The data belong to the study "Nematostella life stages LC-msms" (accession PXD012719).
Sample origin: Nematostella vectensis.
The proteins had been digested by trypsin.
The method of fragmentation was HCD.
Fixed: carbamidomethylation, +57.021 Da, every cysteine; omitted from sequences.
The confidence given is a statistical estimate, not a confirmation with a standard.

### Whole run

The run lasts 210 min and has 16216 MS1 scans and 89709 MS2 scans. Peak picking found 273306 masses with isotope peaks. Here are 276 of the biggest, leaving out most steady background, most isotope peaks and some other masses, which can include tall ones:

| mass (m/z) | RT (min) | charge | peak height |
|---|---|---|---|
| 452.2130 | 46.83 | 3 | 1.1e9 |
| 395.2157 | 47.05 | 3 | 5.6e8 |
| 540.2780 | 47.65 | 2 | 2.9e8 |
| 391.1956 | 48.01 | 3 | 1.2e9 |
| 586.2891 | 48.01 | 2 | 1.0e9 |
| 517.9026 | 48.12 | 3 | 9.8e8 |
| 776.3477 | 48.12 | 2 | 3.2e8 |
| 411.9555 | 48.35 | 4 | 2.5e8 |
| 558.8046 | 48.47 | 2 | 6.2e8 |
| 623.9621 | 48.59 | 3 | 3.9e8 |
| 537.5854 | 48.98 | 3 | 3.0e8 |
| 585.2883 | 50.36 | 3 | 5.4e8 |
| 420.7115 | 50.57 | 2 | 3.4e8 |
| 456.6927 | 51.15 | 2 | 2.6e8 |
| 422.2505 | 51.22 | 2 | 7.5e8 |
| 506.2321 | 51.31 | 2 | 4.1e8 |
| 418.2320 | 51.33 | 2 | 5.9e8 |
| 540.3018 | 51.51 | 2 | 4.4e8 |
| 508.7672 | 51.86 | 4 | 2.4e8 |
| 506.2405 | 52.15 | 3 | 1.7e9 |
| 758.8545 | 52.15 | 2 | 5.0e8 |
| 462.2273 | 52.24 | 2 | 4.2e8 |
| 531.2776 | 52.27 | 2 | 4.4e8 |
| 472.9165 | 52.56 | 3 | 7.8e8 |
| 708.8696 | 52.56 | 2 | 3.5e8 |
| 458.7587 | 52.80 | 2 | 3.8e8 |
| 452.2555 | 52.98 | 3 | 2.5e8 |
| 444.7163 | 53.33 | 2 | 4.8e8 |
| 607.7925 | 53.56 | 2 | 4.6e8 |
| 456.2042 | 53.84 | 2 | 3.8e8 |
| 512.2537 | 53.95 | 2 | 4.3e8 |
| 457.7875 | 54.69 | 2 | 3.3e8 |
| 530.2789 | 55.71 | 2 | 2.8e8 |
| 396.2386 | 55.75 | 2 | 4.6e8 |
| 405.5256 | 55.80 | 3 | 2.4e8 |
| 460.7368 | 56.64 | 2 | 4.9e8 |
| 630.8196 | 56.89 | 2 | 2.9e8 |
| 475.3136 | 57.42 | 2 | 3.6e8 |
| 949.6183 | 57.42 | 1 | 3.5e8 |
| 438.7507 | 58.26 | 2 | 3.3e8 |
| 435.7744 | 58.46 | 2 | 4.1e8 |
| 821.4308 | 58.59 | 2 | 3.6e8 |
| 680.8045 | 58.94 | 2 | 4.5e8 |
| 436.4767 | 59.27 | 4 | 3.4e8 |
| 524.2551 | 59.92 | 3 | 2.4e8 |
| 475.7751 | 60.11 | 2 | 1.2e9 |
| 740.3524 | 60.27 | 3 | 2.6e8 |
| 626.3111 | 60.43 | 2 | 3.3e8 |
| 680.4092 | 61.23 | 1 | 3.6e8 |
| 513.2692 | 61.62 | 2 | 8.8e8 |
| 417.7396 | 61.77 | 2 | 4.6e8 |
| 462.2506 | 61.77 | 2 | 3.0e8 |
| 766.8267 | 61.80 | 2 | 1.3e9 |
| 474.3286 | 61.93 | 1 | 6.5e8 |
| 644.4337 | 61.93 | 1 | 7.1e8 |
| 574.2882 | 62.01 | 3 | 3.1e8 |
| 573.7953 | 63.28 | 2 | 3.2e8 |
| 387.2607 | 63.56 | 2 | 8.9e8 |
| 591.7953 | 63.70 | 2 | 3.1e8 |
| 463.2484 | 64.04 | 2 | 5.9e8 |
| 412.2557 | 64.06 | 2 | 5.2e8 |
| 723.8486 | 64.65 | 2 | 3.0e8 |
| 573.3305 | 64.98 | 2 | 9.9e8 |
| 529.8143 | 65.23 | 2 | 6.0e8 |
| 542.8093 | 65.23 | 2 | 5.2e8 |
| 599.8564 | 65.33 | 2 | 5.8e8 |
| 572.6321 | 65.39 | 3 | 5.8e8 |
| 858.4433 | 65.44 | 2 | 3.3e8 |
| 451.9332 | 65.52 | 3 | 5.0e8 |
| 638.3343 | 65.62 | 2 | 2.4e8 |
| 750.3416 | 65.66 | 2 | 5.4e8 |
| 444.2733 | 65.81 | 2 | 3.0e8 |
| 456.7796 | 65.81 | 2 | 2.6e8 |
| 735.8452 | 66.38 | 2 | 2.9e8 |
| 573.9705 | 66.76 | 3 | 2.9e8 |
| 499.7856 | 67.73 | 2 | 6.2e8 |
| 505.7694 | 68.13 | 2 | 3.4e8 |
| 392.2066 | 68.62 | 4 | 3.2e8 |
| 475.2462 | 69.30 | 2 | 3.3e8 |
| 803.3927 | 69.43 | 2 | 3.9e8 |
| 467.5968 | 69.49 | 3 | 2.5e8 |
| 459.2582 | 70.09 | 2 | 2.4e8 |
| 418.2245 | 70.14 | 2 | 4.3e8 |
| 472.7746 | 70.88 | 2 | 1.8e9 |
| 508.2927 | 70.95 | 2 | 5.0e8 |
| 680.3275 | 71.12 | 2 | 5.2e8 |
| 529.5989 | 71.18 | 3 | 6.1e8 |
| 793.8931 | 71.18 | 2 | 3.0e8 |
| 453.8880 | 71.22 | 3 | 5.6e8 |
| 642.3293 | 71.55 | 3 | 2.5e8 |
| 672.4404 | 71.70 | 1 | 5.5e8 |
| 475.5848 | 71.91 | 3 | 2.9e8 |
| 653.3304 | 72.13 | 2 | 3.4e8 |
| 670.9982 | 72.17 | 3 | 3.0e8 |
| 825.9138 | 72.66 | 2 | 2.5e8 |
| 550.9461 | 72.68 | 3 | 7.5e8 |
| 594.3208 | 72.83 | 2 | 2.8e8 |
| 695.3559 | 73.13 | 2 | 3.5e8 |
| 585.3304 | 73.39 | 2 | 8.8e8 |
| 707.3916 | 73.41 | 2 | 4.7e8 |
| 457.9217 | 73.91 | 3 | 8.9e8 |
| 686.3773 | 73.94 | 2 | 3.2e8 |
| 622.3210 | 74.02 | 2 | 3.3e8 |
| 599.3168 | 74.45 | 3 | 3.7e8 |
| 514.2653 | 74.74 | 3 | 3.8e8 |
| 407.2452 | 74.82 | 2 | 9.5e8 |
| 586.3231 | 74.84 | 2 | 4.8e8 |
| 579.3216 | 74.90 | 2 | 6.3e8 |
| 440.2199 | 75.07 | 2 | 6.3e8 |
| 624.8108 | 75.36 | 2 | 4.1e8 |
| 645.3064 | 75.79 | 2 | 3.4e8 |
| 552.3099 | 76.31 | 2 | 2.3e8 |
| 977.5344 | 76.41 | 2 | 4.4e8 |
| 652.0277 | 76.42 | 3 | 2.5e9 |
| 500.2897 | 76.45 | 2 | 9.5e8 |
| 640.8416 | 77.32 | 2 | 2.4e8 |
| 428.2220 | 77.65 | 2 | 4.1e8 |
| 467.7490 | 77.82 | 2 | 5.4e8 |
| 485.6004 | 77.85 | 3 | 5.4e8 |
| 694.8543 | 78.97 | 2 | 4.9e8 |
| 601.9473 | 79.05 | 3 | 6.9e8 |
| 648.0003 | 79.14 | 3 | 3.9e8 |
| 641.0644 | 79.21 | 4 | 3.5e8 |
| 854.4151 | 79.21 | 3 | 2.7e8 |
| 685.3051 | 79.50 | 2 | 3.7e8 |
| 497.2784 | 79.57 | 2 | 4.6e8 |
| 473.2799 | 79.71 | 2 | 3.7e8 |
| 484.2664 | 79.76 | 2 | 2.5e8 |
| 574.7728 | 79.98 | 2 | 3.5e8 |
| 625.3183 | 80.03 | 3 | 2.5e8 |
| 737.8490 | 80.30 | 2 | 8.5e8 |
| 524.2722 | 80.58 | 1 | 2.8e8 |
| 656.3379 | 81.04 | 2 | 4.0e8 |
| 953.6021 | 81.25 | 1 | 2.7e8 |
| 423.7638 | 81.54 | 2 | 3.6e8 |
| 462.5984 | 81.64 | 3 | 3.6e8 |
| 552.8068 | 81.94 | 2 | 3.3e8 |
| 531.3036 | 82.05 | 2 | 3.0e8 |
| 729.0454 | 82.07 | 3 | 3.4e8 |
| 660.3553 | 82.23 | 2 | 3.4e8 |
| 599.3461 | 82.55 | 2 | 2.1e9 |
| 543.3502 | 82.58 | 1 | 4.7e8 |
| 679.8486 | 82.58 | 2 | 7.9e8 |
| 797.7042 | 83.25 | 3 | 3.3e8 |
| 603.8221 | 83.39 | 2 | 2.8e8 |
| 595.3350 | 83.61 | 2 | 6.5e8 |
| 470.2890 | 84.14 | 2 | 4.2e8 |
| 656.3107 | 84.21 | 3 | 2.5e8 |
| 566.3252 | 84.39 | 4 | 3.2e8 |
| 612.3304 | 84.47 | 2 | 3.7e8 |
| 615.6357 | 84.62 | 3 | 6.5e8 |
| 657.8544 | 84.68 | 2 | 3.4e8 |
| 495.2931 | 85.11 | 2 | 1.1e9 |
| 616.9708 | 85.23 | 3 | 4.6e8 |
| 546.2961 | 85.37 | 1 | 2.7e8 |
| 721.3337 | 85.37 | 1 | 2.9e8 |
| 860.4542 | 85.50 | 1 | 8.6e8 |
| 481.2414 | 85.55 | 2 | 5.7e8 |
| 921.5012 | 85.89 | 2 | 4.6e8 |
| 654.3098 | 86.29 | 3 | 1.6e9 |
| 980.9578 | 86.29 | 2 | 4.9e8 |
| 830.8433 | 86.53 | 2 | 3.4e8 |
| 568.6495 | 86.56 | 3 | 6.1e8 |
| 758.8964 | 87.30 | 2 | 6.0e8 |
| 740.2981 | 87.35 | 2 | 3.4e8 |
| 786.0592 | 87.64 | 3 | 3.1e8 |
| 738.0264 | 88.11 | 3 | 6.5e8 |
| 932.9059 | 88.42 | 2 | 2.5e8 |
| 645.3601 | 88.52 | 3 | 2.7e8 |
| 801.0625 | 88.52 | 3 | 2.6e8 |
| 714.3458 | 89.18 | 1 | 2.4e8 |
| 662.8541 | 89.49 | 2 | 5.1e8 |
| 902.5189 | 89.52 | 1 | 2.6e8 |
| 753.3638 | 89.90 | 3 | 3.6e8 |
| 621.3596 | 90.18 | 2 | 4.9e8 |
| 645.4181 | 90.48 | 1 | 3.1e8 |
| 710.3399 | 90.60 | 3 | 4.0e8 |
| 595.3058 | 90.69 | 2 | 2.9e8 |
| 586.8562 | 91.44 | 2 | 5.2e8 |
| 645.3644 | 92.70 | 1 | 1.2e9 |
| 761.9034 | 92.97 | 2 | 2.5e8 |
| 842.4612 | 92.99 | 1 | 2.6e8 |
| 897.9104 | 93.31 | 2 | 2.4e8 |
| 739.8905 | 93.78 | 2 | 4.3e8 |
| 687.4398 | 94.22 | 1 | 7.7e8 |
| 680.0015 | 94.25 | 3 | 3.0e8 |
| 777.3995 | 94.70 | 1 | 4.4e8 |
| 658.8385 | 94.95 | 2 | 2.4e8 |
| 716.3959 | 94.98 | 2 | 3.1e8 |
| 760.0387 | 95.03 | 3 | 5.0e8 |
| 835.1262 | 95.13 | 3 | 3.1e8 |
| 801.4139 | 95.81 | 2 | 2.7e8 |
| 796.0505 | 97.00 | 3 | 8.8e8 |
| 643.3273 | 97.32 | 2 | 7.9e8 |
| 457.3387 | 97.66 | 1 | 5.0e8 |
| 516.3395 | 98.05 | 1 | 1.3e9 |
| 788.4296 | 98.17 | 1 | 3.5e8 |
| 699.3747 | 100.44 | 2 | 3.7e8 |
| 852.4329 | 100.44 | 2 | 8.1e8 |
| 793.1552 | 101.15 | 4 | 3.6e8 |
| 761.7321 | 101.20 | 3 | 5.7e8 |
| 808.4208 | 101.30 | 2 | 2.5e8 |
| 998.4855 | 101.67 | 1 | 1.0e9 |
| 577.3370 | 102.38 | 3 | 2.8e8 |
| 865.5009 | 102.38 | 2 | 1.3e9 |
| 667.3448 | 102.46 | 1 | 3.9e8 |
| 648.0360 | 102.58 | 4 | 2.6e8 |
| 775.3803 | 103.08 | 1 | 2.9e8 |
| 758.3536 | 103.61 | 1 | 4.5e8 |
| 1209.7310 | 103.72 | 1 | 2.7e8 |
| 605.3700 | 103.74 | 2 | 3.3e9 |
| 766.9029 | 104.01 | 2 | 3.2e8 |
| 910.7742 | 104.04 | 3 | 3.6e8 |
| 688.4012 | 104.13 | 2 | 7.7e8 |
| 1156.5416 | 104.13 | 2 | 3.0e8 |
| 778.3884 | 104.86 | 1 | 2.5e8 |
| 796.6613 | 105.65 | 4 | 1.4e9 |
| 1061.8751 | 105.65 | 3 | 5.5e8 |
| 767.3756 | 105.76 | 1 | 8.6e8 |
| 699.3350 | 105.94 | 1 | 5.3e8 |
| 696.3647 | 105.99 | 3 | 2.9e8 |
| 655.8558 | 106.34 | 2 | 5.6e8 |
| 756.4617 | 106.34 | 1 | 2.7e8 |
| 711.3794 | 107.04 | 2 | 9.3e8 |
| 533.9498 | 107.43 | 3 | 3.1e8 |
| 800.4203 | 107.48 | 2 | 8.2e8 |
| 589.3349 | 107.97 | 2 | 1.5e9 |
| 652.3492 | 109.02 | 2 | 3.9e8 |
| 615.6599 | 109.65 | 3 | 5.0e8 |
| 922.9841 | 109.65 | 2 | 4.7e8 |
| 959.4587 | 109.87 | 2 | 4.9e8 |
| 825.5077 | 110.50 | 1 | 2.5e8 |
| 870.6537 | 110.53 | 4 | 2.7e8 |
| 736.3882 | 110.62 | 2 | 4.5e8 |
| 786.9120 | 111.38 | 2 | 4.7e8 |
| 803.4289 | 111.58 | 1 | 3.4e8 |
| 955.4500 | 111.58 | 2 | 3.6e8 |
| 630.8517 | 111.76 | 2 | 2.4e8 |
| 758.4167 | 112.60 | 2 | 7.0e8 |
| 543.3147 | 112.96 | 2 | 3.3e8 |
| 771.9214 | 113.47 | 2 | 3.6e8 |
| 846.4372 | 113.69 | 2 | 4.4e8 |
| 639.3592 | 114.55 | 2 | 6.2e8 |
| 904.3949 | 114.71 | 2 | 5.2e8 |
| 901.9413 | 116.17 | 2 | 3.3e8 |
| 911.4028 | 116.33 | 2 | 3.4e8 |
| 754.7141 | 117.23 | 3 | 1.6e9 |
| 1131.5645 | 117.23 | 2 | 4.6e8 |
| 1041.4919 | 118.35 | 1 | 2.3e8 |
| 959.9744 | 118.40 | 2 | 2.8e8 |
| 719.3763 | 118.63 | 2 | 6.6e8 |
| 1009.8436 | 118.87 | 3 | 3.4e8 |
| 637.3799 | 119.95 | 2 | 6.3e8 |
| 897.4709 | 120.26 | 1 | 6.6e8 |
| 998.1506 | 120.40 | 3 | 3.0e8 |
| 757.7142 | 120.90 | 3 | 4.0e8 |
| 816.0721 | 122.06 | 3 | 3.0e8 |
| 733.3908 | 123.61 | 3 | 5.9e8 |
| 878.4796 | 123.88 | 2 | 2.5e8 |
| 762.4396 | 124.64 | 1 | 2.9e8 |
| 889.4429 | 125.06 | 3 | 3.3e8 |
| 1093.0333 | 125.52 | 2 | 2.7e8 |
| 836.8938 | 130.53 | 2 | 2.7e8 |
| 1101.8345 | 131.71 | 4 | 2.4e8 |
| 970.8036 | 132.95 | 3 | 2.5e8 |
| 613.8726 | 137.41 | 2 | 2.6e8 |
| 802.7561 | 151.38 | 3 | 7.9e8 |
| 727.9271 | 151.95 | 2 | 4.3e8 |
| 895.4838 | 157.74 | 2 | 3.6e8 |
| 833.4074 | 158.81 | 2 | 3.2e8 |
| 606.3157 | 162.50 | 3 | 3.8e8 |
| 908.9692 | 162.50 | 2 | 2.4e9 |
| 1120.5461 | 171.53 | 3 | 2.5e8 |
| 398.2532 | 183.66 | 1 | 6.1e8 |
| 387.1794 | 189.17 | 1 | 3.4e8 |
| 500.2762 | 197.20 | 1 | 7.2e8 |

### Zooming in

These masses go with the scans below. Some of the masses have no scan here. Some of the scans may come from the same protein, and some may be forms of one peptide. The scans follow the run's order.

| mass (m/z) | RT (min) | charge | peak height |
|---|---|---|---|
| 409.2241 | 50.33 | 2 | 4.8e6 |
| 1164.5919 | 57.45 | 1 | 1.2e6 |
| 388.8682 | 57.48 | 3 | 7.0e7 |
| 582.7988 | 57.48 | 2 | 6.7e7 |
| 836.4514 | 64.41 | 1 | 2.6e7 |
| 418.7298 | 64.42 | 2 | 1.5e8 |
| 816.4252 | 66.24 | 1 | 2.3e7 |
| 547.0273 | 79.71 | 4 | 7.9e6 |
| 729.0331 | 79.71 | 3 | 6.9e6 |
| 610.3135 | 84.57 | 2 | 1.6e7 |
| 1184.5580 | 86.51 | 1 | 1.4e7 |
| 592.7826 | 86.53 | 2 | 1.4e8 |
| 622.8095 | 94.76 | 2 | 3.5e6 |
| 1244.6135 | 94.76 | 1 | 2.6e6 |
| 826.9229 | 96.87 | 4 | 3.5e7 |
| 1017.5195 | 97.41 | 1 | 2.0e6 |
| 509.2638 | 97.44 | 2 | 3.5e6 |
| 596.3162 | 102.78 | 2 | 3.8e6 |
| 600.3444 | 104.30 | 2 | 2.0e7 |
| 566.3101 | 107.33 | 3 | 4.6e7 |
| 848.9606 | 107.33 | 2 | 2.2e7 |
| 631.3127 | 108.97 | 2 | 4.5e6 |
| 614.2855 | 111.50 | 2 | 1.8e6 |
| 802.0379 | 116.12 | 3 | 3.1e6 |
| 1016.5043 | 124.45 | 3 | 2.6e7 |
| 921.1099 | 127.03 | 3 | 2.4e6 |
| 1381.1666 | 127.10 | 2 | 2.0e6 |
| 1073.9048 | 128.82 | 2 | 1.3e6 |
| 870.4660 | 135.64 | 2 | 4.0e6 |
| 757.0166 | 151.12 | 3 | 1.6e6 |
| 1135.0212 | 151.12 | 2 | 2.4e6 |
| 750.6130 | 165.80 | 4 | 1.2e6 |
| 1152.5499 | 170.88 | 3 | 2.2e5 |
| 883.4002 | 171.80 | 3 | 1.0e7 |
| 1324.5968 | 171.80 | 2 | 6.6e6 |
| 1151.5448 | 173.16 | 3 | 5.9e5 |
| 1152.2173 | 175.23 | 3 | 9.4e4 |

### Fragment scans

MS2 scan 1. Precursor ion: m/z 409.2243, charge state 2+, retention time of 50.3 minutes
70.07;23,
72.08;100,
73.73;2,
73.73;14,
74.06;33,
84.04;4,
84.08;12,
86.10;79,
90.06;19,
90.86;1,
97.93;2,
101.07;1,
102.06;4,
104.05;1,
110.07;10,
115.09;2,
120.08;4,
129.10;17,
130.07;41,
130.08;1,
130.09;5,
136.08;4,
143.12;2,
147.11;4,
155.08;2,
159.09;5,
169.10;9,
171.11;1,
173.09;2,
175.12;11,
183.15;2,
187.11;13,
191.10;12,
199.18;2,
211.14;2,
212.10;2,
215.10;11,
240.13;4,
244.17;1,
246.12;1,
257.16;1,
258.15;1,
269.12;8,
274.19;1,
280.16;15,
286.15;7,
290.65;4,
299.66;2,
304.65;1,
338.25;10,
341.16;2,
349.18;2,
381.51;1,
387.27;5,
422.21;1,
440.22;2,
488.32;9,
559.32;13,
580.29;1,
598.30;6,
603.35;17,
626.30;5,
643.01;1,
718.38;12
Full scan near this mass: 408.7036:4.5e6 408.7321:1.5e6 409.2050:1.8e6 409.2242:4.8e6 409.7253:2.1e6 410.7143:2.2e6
Peak assignments:
72.08 → immonium V
86.10 → immonium L/I
74.06 → immonium T
603.35 → y5+
187.11 → a2+
718.38 → y6+
175.12 → y1+
215.10 → b2+
488.32 → y4+
387.27 → y3+
274.19 → y2+
257.16 → y2-NH3+
Suggested sequence: VDDTIVR
Estimated probability: 99%
Alternatives: none close

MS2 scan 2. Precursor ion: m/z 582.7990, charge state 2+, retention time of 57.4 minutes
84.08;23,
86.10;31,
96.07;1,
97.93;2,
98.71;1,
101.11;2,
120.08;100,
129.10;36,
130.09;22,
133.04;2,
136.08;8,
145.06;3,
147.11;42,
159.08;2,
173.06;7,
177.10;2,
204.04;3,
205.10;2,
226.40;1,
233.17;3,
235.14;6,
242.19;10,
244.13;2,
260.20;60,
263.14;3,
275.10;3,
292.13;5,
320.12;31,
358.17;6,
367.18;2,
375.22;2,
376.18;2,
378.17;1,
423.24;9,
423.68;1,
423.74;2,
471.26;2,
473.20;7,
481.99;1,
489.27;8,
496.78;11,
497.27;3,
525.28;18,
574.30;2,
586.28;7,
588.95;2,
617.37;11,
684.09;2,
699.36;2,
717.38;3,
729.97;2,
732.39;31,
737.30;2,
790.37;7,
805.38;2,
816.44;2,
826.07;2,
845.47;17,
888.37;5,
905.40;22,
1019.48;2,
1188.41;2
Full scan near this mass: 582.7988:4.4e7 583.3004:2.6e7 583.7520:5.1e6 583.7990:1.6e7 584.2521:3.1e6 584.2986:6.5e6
Peak assignments:
120.08 → immonium F
260.20 → y2+
147.11 → y1+
129.10 → y1-H2O+
86.10 → immonium L/I
732.39 → y6+
320.12 → b3+
84.08 → immonium K-NH3
130.09 → y1-NH3+
905.40 → b8+
525.28 → y9++
845.47 → y7+
617.37 → y5+
496.78 → y8++
242.19 → y2-H2O+
423.24 → y7++
489.27 → y4+
473.20 → internal DKND
173.06 → b2+
790.37 → b7+
358.17 → internal DKN
292.13 → a3+
888.37 → b8-NH3+
145.06 → a2+
205.10 → internal GF
244.13 → internal DK
471.26 → y4-H2O+
177.10 → internal GF-CO
375.22 → y3+
101.11 → immonium K
376.18 → internal FID
Suggested sequence: DGFIDKNDLK
Estimated probability: 99%
Alternatives: none close

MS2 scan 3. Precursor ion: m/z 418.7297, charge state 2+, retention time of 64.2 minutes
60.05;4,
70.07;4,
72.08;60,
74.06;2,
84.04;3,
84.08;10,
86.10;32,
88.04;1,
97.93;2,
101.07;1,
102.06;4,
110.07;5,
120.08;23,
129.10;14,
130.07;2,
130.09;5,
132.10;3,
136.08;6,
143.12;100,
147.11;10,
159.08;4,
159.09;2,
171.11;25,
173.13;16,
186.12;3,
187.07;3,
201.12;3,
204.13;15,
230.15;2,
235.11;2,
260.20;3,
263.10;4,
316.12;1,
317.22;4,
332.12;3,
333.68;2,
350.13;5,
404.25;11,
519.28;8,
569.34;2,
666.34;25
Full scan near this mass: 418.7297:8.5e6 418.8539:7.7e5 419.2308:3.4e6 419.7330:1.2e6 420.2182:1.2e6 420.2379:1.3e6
Peak assignments:
143.12 → a2+
72.08 → immonium V
86.10 → immonium L/I
666.34 → y6+
171.11 → b2+
120.08 → immonium F
173.13 → internal SL-CO
204.13 → y2+
129.10 → y1-H2O+
404.25 → y4+
84.08 → immonium K-NH3
147.11 → y1+
519.28 → y5+
350.13 → internal FDS
130.09 → y1-NH3+
317.22 → y3+
263.10 → internal FD
60.05 → immonium S
332.12 → internal FDS-H2O
186.12 → y2-H2O+
201.12 → internal SL
235.11 → internal FD-CO
333.68 → y6++
88.04 → immonium D
Suggested sequence: AVFDSLGK
Estimated probability: 99%
Alternatives: none close

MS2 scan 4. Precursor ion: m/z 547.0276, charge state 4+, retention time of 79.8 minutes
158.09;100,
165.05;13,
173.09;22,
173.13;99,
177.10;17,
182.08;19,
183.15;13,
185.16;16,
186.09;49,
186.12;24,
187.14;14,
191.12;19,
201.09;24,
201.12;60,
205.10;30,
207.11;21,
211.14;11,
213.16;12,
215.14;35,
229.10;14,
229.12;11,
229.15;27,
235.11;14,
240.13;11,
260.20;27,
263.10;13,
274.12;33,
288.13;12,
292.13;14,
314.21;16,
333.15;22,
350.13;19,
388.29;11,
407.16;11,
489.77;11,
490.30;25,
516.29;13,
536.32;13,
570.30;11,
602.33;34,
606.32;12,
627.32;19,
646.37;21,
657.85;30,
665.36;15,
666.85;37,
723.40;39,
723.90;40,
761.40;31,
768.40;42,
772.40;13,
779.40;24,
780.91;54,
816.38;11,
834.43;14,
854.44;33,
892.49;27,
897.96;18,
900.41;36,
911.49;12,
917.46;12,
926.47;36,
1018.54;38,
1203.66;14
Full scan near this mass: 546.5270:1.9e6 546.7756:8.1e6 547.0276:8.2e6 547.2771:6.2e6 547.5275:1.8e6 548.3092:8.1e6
Peak assignments:
158.09 → a2+
780.91 → y14++
186.09 → b2+
723.90 → y13++ isotope
723.40 → y13++
1018.54 → y9+
666.85 → y12++
926.47 → y17++
602.33 → y11++
854.44 → y15++
274.12 → internal FGS-H2O
761.40 → y6+
657.85 → y12-H2O++
260.20 → y2+
333.15 → b3+
646.37 → y5+
350.13 → internal SFD
897.96 → y16++
292.13 → internal FGS
1203.66 → y11+
772.40 → y14-NH3++
917.46 → y17-H2O++
407.16 → internal GSFD
388.29 → y3+
Suggested sequence: NAFGSFDLEGKGSIDEEKLK as its M+1 isotope
Estimated probability: 99%
Alternatives: none close

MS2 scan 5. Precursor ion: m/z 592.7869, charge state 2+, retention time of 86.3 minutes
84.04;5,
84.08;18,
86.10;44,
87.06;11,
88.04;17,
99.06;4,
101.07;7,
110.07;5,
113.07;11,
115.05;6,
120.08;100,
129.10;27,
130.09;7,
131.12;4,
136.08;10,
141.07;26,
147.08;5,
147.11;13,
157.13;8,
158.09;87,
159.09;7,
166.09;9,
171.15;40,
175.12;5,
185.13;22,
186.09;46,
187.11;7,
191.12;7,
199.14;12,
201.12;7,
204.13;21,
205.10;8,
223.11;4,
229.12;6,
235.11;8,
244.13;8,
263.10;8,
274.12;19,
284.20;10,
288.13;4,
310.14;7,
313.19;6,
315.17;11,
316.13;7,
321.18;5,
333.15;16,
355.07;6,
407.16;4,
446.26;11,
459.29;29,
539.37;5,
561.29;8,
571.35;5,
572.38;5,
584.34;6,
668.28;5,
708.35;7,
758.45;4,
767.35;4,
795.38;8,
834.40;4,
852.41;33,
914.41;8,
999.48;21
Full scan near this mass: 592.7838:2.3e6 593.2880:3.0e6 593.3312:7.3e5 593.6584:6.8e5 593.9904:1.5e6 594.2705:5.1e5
Peak assignments:
120.08 → immonium F
158.09 → a2+
186.09 → b2+
86.10 → immonium L/I
852.41 → y8+
129.10 → y1-H2O+
999.48 → y9+
204.13 → y2+
84.08 → immonium K-NH3
88.04 → immonium D
147.11 → y1+
315.17 → y3-H2O+
87.06 → a1+
446.26 → y4+
795.38 → y7+
235.11 → internal SF
561.29 → y5+
263.10 → internal FD
205.10 → internal FG
201.12 → internal DL-CO
187.11 → y2-NH3+
708.35 → y6+
316.13 → b3-NH3+
130.09 → y1-NH3+
229.12 → internal DL
84.04 → immonium E-H2O
407.16 → internal GSFD
834.40 → y8-H2O+
Suggested sequence: NAFGSFDLEGK
Estimated probability: 90%
Alternatives: none close

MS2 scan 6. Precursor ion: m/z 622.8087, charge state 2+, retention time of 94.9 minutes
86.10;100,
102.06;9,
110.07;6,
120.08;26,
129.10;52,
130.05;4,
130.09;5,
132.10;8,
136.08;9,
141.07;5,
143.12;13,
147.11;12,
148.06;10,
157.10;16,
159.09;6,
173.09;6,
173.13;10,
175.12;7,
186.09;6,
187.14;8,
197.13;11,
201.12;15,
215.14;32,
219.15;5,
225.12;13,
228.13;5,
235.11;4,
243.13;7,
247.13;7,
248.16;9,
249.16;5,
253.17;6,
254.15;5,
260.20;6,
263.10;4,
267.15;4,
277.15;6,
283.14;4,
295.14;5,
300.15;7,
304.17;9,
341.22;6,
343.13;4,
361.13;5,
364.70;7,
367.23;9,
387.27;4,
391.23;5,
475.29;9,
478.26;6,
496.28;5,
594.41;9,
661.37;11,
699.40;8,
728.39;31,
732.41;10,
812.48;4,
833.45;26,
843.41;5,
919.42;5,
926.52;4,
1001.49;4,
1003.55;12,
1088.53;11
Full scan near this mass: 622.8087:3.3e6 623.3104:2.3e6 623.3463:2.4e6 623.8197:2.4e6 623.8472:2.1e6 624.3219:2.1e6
Peak assignments:
86.10 → immonium L/I
129.10 → a1+
728.39 → y6+
157.10 → b1+
1088.53 → y10+
102.06 → immonium E
175.12 → y1+
364.70 → y6++
843.41 → y7+
283.14 → b3-H2O+
387.27 → y3+
1001.49 → y9+
Suggested sequence: [Carbamyl]-ISGTDPEDVIR
Estimated probability: 90%
Alternatives: none close

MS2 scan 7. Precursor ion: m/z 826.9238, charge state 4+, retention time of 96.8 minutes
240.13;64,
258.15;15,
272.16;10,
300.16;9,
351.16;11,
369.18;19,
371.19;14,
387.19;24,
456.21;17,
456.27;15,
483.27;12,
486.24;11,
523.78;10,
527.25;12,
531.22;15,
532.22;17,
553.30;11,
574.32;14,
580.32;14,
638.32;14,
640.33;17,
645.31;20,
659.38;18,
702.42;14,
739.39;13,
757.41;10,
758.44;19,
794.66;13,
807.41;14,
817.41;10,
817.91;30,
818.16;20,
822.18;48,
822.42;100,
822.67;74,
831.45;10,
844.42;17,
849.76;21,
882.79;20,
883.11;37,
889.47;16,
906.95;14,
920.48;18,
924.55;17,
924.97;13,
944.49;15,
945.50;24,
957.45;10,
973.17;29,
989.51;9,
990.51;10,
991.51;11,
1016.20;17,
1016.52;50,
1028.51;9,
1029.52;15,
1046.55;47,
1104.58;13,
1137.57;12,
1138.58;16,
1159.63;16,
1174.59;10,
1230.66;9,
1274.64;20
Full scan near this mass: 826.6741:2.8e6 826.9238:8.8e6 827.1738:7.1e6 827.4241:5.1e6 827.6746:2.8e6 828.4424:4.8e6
Peak assignments: no ion series assigned
Suggested sequence: none found

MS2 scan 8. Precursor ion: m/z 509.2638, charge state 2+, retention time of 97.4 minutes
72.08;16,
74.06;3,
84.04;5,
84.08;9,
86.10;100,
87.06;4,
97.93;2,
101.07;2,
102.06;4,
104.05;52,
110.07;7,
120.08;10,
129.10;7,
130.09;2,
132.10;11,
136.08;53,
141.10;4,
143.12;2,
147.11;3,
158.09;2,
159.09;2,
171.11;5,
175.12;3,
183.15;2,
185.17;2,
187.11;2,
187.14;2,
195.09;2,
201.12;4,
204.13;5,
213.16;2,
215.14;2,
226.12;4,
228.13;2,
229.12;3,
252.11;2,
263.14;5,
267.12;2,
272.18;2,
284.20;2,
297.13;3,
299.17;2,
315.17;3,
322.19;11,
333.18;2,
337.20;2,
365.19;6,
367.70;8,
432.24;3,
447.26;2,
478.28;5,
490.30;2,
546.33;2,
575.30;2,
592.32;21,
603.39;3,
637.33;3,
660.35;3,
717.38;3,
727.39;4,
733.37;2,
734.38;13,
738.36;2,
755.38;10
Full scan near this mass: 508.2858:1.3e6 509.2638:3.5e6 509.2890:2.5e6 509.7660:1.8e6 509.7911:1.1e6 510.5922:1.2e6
Peak assignments:
86.10 → immonium L/I
136.08 → immonium Y
104.05 → immonium M
592.32 → b6+
132.10 → y1+
755.38 → b7+
110.07 → immonium H
365.19 → b4+
263.14 → y2+
171.11 → internal GI
478.28 → b5+
87.06 → immonium N
727.39 → a7+
143.12 → internal GI-CO
284.20 → internal GIL
195.09 → b2+
738.36 → b7-NH3+
228.13 → internal LN
337.20 → a4+
252.11 → b3+
575.30 → b6-NH3+
Suggested sequence: HGGILNYMI
Estimated probability: 99%
Alternatives: none close

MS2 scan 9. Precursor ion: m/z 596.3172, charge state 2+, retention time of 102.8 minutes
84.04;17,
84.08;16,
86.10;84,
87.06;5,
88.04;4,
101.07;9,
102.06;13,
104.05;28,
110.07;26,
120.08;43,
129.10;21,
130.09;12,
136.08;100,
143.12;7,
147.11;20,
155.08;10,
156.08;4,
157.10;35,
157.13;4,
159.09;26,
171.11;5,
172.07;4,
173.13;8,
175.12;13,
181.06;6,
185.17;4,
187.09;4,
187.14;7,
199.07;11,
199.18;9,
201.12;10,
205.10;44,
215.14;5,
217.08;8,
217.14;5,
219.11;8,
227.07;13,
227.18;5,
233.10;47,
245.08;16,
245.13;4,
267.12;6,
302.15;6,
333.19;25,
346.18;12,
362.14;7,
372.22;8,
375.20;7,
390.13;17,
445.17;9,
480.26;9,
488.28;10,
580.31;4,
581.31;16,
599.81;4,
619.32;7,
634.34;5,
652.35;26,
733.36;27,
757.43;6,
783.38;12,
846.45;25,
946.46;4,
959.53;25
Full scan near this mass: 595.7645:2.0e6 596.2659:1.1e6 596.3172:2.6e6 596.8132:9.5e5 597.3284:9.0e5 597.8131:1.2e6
Peak assignments:
86.10 → immonium L/I
233.10 → b2+
205.10 → a2+
104.05 → immonium M
733.36 → y6+
959.53 → y8+
846.45 → y7+
84.04 → immonium E-H2O
175.12 → y1+
102.06 → immonium E
346.18 → b3+
488.28 → y4+
619.32 → y5+
375.20 → y3+
87.06 → immonium N
Suggested sequence: TMLLNMLAER
Estimated probability: 99%
Alternatives: none close

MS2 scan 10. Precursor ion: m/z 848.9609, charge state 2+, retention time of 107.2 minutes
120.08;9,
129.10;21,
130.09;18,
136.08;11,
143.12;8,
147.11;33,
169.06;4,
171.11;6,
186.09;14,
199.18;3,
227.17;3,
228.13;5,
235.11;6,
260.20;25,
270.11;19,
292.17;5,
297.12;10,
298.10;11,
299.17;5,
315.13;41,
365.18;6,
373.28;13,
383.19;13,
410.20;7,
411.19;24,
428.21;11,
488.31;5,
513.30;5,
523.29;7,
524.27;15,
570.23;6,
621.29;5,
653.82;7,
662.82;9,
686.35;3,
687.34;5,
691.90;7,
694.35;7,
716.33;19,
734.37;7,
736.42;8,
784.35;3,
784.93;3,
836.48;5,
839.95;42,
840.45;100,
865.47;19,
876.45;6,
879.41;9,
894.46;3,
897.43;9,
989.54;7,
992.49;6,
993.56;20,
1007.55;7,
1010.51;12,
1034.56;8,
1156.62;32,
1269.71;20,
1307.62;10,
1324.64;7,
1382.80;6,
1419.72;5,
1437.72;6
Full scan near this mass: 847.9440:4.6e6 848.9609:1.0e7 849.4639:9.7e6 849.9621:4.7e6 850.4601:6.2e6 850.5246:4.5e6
Peak assignments:
840.45 → precursor-NH3++
839.95 → precursor-H2O++
315.13 → b3+
147.11 → y1+
1156.62 → y9+
260.20 → y2+
411.19 → b4-NH3+
129.10 → y1-H2O+
993.56 → y8+
1269.71 → y10+
865.47 → y7+
130.09 → y1-NH3+
524.27 → b5-NH3+
186.09 → b2+
373.28 → y3+
136.08 → immonium Y
428.21 → b4+
298.10 → b3-NH3+
1307.62 → b11-NH3+
297.12 → b3-H2O+
662.82 → b11++
120.08 → immonium F
736.42 → y6+
410.20 → b4-H2O+
1324.64 → b11+
691.90 → y11++
653.82 → b11-H2O++
523.29 → b5-H2O+
1382.80 → y11+
1437.72 → b12+
687.34 → b6-NH3+
292.17 → internal YK
488.31 → y4+
1419.72 → b12-H2O+
169.06 → b2-NH3+
227.17 → internal IL
784.93 → y13++
686.35 → b6-H2O+
199.18 → internal IL-CO
Suggested sequence: QGEILYKEFTDIIK
Estimated probability: 99%
Alternatives: none close

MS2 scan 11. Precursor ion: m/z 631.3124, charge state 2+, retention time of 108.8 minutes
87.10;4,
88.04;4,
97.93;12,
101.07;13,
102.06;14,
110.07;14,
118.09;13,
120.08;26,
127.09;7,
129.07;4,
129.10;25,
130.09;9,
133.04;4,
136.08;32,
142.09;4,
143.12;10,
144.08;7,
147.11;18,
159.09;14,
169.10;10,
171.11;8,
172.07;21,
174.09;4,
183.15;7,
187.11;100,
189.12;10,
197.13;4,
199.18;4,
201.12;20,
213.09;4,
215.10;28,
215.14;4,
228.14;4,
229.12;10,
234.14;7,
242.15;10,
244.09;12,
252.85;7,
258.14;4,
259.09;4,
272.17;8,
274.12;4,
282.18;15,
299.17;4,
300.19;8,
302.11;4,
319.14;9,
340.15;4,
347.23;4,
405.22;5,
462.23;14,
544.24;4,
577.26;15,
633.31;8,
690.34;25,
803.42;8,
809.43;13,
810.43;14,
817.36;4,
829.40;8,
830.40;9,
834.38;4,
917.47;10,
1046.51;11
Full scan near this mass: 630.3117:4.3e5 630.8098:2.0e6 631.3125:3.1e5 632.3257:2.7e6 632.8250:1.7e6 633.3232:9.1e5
Peak assignments:
187.11 → a2+
215.10 → b2+
129.10 → y1-H2O+
690.34 → y5+
147.11 → y1+
577.26 → y4+
102.06 → immonium E
159.09 → immonium W
462.23 → y3+
1046.51 → y8+
917.47 → y7+
130.09 → y1-NH3+
803.42 → y6+
258.14 → y2-H2O+
88.04 → a1+
544.24 → internal LDWE
Suggested sequence: DVENILDWEK as its M+1 isotope
Estimated probability: 99%
Alternatives: none close

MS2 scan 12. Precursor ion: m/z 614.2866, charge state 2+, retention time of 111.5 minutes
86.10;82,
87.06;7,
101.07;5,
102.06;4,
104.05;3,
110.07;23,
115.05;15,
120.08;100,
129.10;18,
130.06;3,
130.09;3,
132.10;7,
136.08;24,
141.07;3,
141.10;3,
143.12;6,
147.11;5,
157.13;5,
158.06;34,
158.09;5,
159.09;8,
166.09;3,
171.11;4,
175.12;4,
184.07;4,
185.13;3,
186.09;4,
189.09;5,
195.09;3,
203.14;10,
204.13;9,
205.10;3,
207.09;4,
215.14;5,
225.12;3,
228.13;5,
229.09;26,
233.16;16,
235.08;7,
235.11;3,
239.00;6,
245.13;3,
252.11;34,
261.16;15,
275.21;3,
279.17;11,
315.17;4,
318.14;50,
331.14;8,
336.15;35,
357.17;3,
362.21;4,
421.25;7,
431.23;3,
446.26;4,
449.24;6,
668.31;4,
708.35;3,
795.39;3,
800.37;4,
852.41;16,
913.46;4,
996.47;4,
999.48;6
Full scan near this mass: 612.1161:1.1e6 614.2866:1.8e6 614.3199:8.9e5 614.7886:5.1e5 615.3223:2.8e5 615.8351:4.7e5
Compared with scan 5, the neutral mass is about 43.00 Da heavier. Shared peaks include that scan's y1+, y2+, y4+, y6+, y7+, y8+ and y9+. Moved by the same mass: scan 5's b2+ to 229.09.
Peak assignments:
120.08 → immonium F
86.10 → immonium L/I
158.06 → b1+
229.09 → b2+
129.10 → y1-H2O+
852.41 → y8+
204.13 → y2+
87.06 → immonium N
999.48 → y9+
147.11 → y1+
315.17 → y3-H2O+
446.26 → y4+
102.06 → immonium E
130.09 → y1-NH3+
235.11 → internal SF
205.10 → internal FG
708.35 → y6+
795.39 → y7+
Suggested sequence: [Carbamyl]-NAFGSFDLEGK
Estimated probability: 90%
Alternatives: none close

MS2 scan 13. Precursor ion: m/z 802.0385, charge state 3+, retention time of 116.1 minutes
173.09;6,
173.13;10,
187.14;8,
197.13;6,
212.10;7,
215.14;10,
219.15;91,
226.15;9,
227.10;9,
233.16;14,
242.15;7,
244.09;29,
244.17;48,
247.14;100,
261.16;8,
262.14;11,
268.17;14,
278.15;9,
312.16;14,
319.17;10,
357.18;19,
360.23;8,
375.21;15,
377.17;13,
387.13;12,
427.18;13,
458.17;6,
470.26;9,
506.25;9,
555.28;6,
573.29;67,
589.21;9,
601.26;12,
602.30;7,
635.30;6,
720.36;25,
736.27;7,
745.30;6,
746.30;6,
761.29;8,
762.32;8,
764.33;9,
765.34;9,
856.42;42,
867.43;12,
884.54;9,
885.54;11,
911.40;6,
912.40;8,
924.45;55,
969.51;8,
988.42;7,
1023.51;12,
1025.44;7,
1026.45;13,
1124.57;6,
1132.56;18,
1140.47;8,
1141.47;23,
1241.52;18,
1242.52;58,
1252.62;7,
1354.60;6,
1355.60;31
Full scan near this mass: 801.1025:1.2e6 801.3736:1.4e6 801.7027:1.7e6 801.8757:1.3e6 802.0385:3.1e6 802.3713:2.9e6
Peak assignments:
573.29 → y5+
924.45 → y8+
720.36 → y6+
312.16 → internal PVD
268.17 → b3-H2O+
377.17 → y3+
427.18 → internal PVDD
1023.51 → y9+
387.13 → internal CPE
262.14 → y2+
988.42 → b9+
1252.62 → y12+
602.30 → b6+
173.09 → b2+
555.28 → y5-H2O+
745.30 → b7-NH3+
Suggested sequence: ATIANMCPEYGATVGFFPVDDK as its M+1 isotope
Estimated probability: 99%
Alternatives: none close

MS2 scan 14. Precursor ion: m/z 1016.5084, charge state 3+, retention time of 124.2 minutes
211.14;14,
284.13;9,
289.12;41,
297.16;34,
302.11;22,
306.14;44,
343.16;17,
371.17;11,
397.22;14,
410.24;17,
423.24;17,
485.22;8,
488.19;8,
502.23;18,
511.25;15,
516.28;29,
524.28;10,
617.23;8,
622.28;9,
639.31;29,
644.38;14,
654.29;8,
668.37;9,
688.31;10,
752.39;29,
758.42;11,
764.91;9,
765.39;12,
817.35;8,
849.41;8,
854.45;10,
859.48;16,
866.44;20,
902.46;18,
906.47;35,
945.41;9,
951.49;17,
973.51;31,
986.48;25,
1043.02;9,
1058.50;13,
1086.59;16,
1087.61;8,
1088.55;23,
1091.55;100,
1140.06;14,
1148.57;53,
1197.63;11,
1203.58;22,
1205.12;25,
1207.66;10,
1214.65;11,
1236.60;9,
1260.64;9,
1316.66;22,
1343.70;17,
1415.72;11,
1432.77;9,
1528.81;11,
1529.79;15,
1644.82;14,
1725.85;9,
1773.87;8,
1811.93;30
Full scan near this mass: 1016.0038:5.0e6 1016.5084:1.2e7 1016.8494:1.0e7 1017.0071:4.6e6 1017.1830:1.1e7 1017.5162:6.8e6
Peak assignments:
1091.55 → y19++
1148.57 → y20++
906.47 → y16++
297.16 → internal PAQ
1811.93 → y16+
752.39 → b8+
639.31 → b7+
986.48 → y17++
1205.12 → y21++
1088.55 → y9+
1203.58 → y10+
1316.66 → y11+
866.44 → b9+
951.49 → y8+
423.24 → y3+
343.16 → b4+
410.24 → internal PAQI
511.25 → b6+
211.14 → internal PL
1140.06 → y20-NH3++
765.39 → y6+
371.17 → internal PLC
1415.72 → y12+
1528.81 → y13+
524.28 → internal PAQIN
764.91 → y13++
1043.02 → y18++
284.13 → internal DPA
1260.64 → y22-NH3++
622.28 → b7-NH3+
1236.60 → b12+
654.29 → internal PLCPAD
485.22 → internal NPLC
849.41 → b9-NH3+
Suggested sequence: LGGDPAQINPLCPADLVIDHSVQVDFTR
Estimated probability: 90%
Alternatives: none close

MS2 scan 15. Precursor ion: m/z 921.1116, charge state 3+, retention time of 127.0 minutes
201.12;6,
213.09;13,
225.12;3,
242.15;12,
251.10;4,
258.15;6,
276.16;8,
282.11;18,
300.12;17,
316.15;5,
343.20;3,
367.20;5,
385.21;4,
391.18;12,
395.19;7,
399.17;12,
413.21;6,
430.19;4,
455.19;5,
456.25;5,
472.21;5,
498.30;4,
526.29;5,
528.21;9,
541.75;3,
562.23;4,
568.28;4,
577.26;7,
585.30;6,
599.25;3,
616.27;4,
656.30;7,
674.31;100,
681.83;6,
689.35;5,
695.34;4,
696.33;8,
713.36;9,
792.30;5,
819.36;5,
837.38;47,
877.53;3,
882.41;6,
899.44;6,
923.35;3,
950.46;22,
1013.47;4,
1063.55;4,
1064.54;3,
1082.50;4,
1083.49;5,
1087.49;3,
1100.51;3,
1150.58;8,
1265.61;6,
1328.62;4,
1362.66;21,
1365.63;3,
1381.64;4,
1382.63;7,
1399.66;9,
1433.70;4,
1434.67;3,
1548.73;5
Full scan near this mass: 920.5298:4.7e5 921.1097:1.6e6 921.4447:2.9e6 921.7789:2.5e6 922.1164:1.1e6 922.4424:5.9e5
Peak assignments:
674.31 → y5+
837.38 → y6+
950.46 → y7+
1362.66 → y11+
282.11 → internal PDS-H2O
300.12 → internal PDS
213.09 → internal PD
399.17 → internal PWD
242.15 → b2+
391.18 → y3+
713.36 → b7+
1399.66 → b13+
528.21 → internal PWDE
696.33 → b7-NH3+
1150.58 → y9+
276.16 → y2+
656.30 → y5-H2O+
577.26 → y4+
1382.63 → b13-NH3+
585.30 → b6+
413.21 → internal PDSL
899.44 → b8+
681.83 → y11++
201.12 → internal SL
258.15 → y2-H2O+
1265.61 → y10+
882.41 → b8-NH3+
819.36 → y6-H2O+
526.29 → internal PDSLL
689.35 → internal PDSLLY
1548.73 → y13+
1083.49 → b10-NH3+
316.15 → internal SLD
1063.55 → y8+
1381.64 → b13-H2O+
562.23 → internal YPWD
1328.62 → b12+
568.28 → b6-NH3+
695.34 → b7-H2O+
1082.50 → b10-H2O+
430.19 → internal NSLD
1433.70 → y12+
1013.47 → b9+
225.12 → b2-NH3+
343.20 → b3+
1100.51 → b10+
Suggested sequence: IQTGNAQWNSLDAPDSLLYPWDEK
Estimated probability: 99%
Alternatives: none close

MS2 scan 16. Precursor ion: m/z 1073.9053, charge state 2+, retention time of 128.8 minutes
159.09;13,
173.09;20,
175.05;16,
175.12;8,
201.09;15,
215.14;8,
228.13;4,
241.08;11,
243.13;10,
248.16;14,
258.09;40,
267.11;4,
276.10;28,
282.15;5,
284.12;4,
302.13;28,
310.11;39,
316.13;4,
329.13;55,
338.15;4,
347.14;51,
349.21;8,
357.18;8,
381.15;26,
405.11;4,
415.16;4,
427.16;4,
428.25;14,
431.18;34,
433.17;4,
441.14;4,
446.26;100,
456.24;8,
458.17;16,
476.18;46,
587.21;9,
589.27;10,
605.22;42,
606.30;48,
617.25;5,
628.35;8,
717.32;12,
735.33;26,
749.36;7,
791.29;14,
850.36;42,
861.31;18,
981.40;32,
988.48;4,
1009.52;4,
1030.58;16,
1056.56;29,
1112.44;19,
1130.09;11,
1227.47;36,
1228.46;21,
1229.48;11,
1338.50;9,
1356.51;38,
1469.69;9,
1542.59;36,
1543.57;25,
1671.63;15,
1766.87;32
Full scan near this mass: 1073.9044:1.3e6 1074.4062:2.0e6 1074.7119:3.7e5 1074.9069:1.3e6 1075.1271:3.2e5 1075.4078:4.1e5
Peak assignments:
446.26 → y4+
329.13 → b3-H2O+
347.14 → b3+
606.30 → y5+
476.18 → b4+
605.22 → b5+
850.36 → y7+
258.09 → b2-H2O+
1356.51 → y11+
1542.59 → y12+
1227.47 → y10+
431.18 → internal TAEE
981.40 → y8+
276.10 → b2+
302.13 → internal TAE
735.33 → y6+
173.09 → internal TA
1112.44 → y9+
458.17 → b4-H2O+
175.05 → b1+
1671.63 → y13+
201.09 → internal AE
428.25 → y4-H2O+
248.16 → y2+
159.09 → immonium W
717.32 → y6-H2O+
589.27 → y5-NH3+
587.21 → b5-H2O+
1338.50 → y11-H2O+
349.21 → y3+
405.11 → internal DEC
316.13 → internal EW
284.12 → internal TAE-H2O
Suggested sequence: [Carbamyl]-MTAEEWEDMMDECPTTK
Estimated probability: 85%
Alternatives: anything else - 15%

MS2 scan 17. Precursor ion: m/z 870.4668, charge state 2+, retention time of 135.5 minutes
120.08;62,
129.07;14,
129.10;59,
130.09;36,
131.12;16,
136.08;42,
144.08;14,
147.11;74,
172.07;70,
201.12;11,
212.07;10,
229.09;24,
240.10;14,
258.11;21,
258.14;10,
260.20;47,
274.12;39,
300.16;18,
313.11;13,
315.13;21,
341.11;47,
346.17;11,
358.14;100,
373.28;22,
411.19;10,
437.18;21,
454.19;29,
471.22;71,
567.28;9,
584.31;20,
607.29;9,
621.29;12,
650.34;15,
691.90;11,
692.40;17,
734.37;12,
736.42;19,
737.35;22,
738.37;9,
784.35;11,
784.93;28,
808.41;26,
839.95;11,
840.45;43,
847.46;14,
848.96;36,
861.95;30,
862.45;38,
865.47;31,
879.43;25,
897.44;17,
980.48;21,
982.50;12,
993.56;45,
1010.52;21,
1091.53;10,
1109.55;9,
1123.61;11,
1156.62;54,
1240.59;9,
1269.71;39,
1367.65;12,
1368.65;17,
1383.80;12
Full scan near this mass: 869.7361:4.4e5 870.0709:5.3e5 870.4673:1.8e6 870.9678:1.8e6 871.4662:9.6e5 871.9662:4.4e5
Relative to scan 10, this peptide measures about 43.01 Da heavier. Shared peaks include scan 10's y3+, y6+, y7+, y8+, y9+, y10+, y11++ and y13++. Moved by the same mass: scan 10's b2+ to 229.09, b3+ to 358.14, b4+ to 471.22, b11+ to 1367.65.
Peak assignments:
358.14 → b3+
147.11 → y1+
471.22 → b4+
172.07 → b1+
120.08 → immonium F
129.10 → y1-H2O+
1156.62 → y9+
341.11 → b3-NH3+
260.20 → y2+
993.56 → y8+
136.08 → immonium Y
1269.71 → y10+
862.45 → precursor-NH3++ isotope
130.09 → y1-NH3+
865.47 → y7+
861.95 → precursor-NH3++
454.19 → b4-NH3+
784.93 → y13++
229.09 → b2+
373.28 → y3+
584.31 → b5+
736.42 → y6+
300.16 → internal GEI
1368.65 → b11+ isotope
692.40 → y11++ isotope
144.08 → a1+
847.46 → y7-H2O+
1367.65 → b11+
691.90 → y11++
212.07 → b2-NH3+
258.14 → internal KE
567.28 → b5-NH3+
Suggested sequence: [Carbamyl]-QGEILYKEFTDIIK
Estimated probability: 90%
Alternatives: none close

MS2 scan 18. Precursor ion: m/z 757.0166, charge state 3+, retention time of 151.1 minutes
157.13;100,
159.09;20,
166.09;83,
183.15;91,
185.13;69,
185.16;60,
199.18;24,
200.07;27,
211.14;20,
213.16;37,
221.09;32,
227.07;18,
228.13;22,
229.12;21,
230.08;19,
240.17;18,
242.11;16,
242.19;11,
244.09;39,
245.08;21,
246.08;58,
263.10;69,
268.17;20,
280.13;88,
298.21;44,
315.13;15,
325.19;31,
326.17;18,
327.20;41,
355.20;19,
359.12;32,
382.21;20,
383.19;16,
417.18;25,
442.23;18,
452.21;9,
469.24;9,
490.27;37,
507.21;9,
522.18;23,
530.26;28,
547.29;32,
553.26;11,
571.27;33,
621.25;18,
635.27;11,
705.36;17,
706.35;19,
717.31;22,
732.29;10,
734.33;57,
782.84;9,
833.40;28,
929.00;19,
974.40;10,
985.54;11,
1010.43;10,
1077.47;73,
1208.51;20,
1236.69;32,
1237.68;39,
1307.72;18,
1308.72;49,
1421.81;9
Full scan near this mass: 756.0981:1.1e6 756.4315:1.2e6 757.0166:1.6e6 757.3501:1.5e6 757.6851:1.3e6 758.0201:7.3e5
Peak assignments:
280.13 → y2+
166.09 → y1+
1077.47 → b9+
263.10 → y2-NH3+
185.16 → a2+
734.33 → b6+
327.20 → b3+
213.16 → b2+
490.27 → y4+
571.27 → b5+
547.29 → y5+
359.12 → internal NDE
325.19 → internal PIN
530.26 → y5-NH3+
833.40 → b7+
522.18 → internal NDEY
717.31 → b6-NH3+
382.21 → internal GPIN
268.17 → internal GPI
1208.51 → b10+
355.20 → internal SGPI
442.23 → b4+
705.36 → y7+
242.11 → internal SGP
315.13 → internal NEA
553.26 → b5-H2O+
507.21 → internal DEYV
Suggested sequence: LVNDEYVEDMLNEASGPINF
Estimated probability: 99%
Alternatives: none close

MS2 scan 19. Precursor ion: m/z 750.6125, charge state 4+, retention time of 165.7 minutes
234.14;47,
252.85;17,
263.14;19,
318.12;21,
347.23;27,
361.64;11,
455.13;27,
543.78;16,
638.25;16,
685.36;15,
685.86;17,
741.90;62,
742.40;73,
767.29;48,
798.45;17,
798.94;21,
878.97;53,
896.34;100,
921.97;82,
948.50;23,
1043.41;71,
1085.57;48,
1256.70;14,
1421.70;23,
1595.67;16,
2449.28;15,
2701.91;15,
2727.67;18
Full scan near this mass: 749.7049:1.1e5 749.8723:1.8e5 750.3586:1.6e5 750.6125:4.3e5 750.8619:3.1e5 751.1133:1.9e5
Peak assignments:
896.34 → b8+
921.97 → y16++
742.40 → y13++ isotope
1043.41 → b9+
741.90 → y13++
767.29 → b7+
1085.57 → y9+
234.14 → y2+
347.23 → y3+
948.50 → y8+
798.94 → y14++ isotope
798.45 → y14++
638.25 → b6+
685.36 → y12++
Suggested sequence: GHQEDAEEFLSCLLNGIHEEMIVLSK as its M+1 isotope
Estimated probability: 90%
Alternatives: none close

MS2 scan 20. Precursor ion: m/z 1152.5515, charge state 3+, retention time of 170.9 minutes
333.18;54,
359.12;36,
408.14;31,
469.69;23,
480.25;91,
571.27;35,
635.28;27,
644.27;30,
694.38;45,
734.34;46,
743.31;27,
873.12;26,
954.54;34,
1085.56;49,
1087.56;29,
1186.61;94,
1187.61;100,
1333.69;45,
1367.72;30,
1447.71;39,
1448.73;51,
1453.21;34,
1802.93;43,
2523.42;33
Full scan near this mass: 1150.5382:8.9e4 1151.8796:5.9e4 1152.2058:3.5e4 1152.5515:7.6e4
Peak assignments:
1187.61 → y10+ isotope
1186.61 → y10+
480.25 → y4+
333.18 → y3+
1448.73 → y12+
1085.56 → y9+
734.34 → b6+
1333.69 → y11+
694.38 → y6+
1802.93 → y16+
359.12 → internal NDE
571.27 → b5+
954.54 → y8+
408.14 → internal DEY
Suggested sequence: LVNDEYVEDM[Oxidation]LNEASGPIN[Deamidated]FTMFLTLFGEK as its M+2 isotope
Estimated probability: 65%
Alternatives: LVNDEYVEDM[Oxidation]LNEASGPINFTMFLTLFGEK as its M+3 isotope - 20%; anything else - 15%
Deamidation and a 13C precursor both add about 1 Da.

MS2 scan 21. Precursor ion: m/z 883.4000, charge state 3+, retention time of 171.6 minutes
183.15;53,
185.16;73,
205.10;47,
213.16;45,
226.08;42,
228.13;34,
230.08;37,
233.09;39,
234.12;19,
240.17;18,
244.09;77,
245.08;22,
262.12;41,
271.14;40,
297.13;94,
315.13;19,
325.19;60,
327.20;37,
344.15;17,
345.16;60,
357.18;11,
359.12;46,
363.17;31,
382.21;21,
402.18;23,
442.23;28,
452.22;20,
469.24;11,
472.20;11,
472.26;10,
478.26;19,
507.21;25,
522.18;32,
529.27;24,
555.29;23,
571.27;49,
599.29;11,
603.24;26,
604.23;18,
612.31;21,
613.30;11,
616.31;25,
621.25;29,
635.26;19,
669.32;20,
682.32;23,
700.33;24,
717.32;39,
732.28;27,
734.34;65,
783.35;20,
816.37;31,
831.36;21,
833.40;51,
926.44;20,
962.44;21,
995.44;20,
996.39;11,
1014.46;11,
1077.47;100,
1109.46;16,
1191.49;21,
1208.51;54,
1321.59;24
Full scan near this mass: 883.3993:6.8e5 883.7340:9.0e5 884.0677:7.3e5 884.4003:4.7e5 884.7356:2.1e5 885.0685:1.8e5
Compared with scan 18, this peptide measures about 379.15 Da heavier. The peaks in common include scan 18's b2+, b3+, b4+, b5+, b6+, b7+, b9+ and b10+. Moved by the same mass: that scan's y5+ to 926.44 (y8+ here).
Peak assignments:
1077.47 → b9+
297.13 → y2+
185.16 → a2+
734.34 → b6+
345.16 → internal NFT-H2O
325.19 → internal PIN
1208.51 → b10+
833.40 → b7+
571.27 → b5+
359.12 → internal NDE
213.16 → b2+
327.20 → b3+
522.18 → internal NDEY
816.37 → b7-NH3+
363.17 → internal NFT
442.23 → b4+
507.21 → internal DEYV
1321.59 → b11+
382.21 → internal GPIN
1191.49 → b10-NH3+
962.44 → b8+
926.44 → y8+
315.13 → internal NEA
344.15 → internal VED
357.18 → internal LNE
Suggested sequence: LVNDEYVEDMLNEASGPINFTMF
Estimated probability: 99%
Alternatives: none close

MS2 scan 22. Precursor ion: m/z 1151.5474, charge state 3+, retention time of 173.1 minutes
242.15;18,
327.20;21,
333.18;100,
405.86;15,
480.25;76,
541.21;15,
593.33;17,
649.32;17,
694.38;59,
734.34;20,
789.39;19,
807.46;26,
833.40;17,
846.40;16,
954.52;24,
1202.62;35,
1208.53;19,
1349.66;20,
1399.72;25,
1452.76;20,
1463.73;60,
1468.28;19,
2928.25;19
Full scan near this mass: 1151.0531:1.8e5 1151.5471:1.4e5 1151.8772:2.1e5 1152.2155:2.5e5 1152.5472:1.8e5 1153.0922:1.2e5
Relative to scan 21, this peptide measures about 804.44 Da heavier. Recurring here: that scan's b3+, b6+, b7+ and b10+.
Peak assignments:
333.18 → y3+
480.25 → y4+
1463.73 → y12+
694.38 → y6+
1202.62 → y10+
807.46 → y7+
1399.72 → y12-CH4SO+
954.52 → y8+
327.20 → b3+
1349.66 → y11+
734.34 → b6+
1208.53 → b10+
593.33 → y5+
833.40 → b7+
Suggested sequence: LVNDEYVEDMLNEASGPINFTM[Oxidation]FLTLFGEK
Estimated probability: 90%
Alternatives: none close

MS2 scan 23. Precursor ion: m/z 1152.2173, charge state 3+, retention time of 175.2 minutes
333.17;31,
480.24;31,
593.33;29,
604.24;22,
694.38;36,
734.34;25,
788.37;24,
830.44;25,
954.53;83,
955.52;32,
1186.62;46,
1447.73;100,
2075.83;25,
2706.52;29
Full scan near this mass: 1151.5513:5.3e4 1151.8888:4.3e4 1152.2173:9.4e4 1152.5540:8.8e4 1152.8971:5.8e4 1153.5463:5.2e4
Peak assignments:
1447.73 → y12+
954.53 → y8+
1186.62 → y10+
694.38 → y6+
480.24 → y4+
333.17 → y3+
593.33 → y5+
734.34 → b6+
Suggested sequence: LVNDEYVEDM[Oxidation]LNEASGPINFTMFLTLFGEK as its M+2 isotope
Estimated probability: 75%
Alternatives: LVNDEYVEDMLNEASGP[Oxidation]INFTMFLTLFGEK as its M+2 isotope - 10%; anything else - 15%
These differ only in where the modification sits.

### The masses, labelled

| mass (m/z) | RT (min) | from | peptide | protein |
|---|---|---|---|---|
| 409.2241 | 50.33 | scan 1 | VDDTIVR | Complement component 1 Q subcomponent-binding protein, mitochondrial (A7RVJ1) |
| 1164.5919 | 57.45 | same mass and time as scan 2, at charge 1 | DGFIDKNDLK | EF-hand domain-containing protein (A7S0P5) |
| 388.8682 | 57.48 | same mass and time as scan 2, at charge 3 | DGFIDKNDLK | EF-hand domain-containing protein (A7S0P5) |
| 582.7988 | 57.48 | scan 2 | DGFIDKNDLK | EF-hand domain-containing protein (A7S0P5) |
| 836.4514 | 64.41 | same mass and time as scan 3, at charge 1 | AVFDSLGK | EF-hand domain-containing protein (A7S0P5) |
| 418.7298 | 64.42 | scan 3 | AVFDSLGK | EF-hand domain-containing protein (A7S0P5) |
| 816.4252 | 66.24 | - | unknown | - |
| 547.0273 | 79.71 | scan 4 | NAFGSFDLEGKGSIDEEKLK as its M+1 isotope | EF-hand domain-containing protein (A7S0P5) |
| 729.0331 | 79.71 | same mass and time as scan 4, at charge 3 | NAFGSFDLEGKGSIDEEKLK as its M+1 isotope | EF-hand domain-containing protein (A7S0P5) |
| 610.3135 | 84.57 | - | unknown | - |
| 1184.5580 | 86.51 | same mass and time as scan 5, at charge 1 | NAFGSFDLEGK | EF-hand domain-containing protein (A7S0P5) |
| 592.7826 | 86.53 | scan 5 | NAFGSFDLEGK | EF-hand domain-containing protein (A7S0P5) |
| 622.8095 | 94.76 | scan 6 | [Carbamyl]-ISGTDPEDVIR | EF-hand domain-containing protein (A7S0P5) |
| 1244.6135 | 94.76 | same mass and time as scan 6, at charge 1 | [Carbamyl]-ISGTDPEDVIR | EF-hand domain-containing protein (A7S0P5) |
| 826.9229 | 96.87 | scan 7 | unknown | - |
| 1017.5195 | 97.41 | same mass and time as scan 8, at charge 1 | HGGILNYMI | Cytoplasmic aconitate hydratase (A7RU37) |
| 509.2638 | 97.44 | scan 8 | HGGILNYMI | Cytoplasmic aconitate hydratase (A7RU37) |
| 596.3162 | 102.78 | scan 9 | TMLLNMLAER | Complement component 1 Q subcomponent-binding protein, mitochondrial (A7RVJ1) |
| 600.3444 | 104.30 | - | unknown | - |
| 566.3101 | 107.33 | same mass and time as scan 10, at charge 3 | QGEILYKEFTDIIK | EF-hand domain-containing protein (A7S0P5) |
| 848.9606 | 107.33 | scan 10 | QGEILYKEFTDIIK | EF-hand domain-containing protein (A7S0P5) |
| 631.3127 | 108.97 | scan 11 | DVENILDWEK as its M+1 isotope | Cytoplasmic aconitate hydratase (A7RU37) |
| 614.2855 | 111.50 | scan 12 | [Carbamyl]-NAFGSFDLEGK | EF-hand domain-containing protein (A7S0P5) |
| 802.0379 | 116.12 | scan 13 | ATIANMCPEYGATVGFFPVDDK as its M+1 isotope | Cytoplasmic aconitate hydratase (A7RU37) |
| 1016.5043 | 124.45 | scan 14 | LGGDPAQINPLCPADLVIDHSVQVDFTR | Cytoplasmic aconitate hydratase (A7RU37) |
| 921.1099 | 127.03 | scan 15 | IQTGNAQWNSLDAPDSLLYPWDEK | Cytoplasmic aconitate hydratase (A7RU37) |
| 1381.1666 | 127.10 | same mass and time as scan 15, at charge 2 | IQTGNAQWNSLDAPDSLLYPWDEK | Cytoplasmic aconitate hydratase (A7RU37) |
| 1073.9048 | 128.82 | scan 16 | [Carbamyl]-MTAEEWEDMMDECPTTK | EF-hand domain-containing protein (A7S0P5) |
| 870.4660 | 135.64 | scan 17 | [Carbamyl]-QGEILYKEFTDIIK | EF-hand domain-containing protein (A7S0P5) |
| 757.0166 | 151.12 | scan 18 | LVNDEYVEDMLNEASGPINF | EF-hand domain-containing protein (A7S0P5) |
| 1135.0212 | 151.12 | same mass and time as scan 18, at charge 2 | LVNDEYVEDMLNEASGPINF | EF-hand domain-containing protein (A7S0P5) |
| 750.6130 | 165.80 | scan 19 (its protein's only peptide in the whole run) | GHQEDAEEFLSCLLNGIHEEMIVLSK as its M+1 isotope | Ubiquitin carboxyl-terminal hydrolase (A7S704) (rests on one peptide) |
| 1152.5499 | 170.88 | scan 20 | LVNDEYVEDM[Oxidation]LNEASGPIN[Deamidated]FTMFLTLFGEK as its M+2 isotope (uncertain) | EF-hand domain-containing protein (A7S0P5) |
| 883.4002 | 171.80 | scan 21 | LVNDEYVEDMLNEASGPINFTMF | EF-hand domain-containing protein (A7S0P5) |
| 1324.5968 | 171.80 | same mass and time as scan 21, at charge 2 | LVNDEYVEDMLNEASGPINFTMF | EF-hand domain-containing protein (A7S0P5) |
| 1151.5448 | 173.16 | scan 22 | LVNDEYVEDMLNEASGPINFTM[Oxidation]FLTLFGEK | EF-hand domain-containing protein (A7S0P5) |
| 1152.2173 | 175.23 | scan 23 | LVNDEYVEDM[Oxidation]LNEASGPINFTMFLTLFGEK as its M+2 isotope (site uncertain) | EF-hand domain-containing protein (A7S0P5) |

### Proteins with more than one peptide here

- Scans 1 and 9: 2 peptides of Complement component 1 Q subcomponent-binding protein, mitochondrial (NEMVEDRAFT_v1g236681, A7RVJ1). These scans cover residues 98-104 and 228-237 of its 273 residues.
- Scans 2, 3, 4, 5, 6, 10, 12, 16, 17, 18, 20, 21, 22 and 23: 10 peptides of EF-hand domain-containing protein (NEMVEDRAFT_v1g184228, A7S0P5). These scans cover residues 22-100 and 110-140 of its 146 residues.
- Scans 8, 11, 13, 14 and 15: 5 peptides of Cytoplasmic aconitate hydratase (NEMVEDRAFT_v1g93721, A7RU37). These scans cover residues 32-41, 80-107, 267-288, 589-612 and 849-857 of its 862 residues.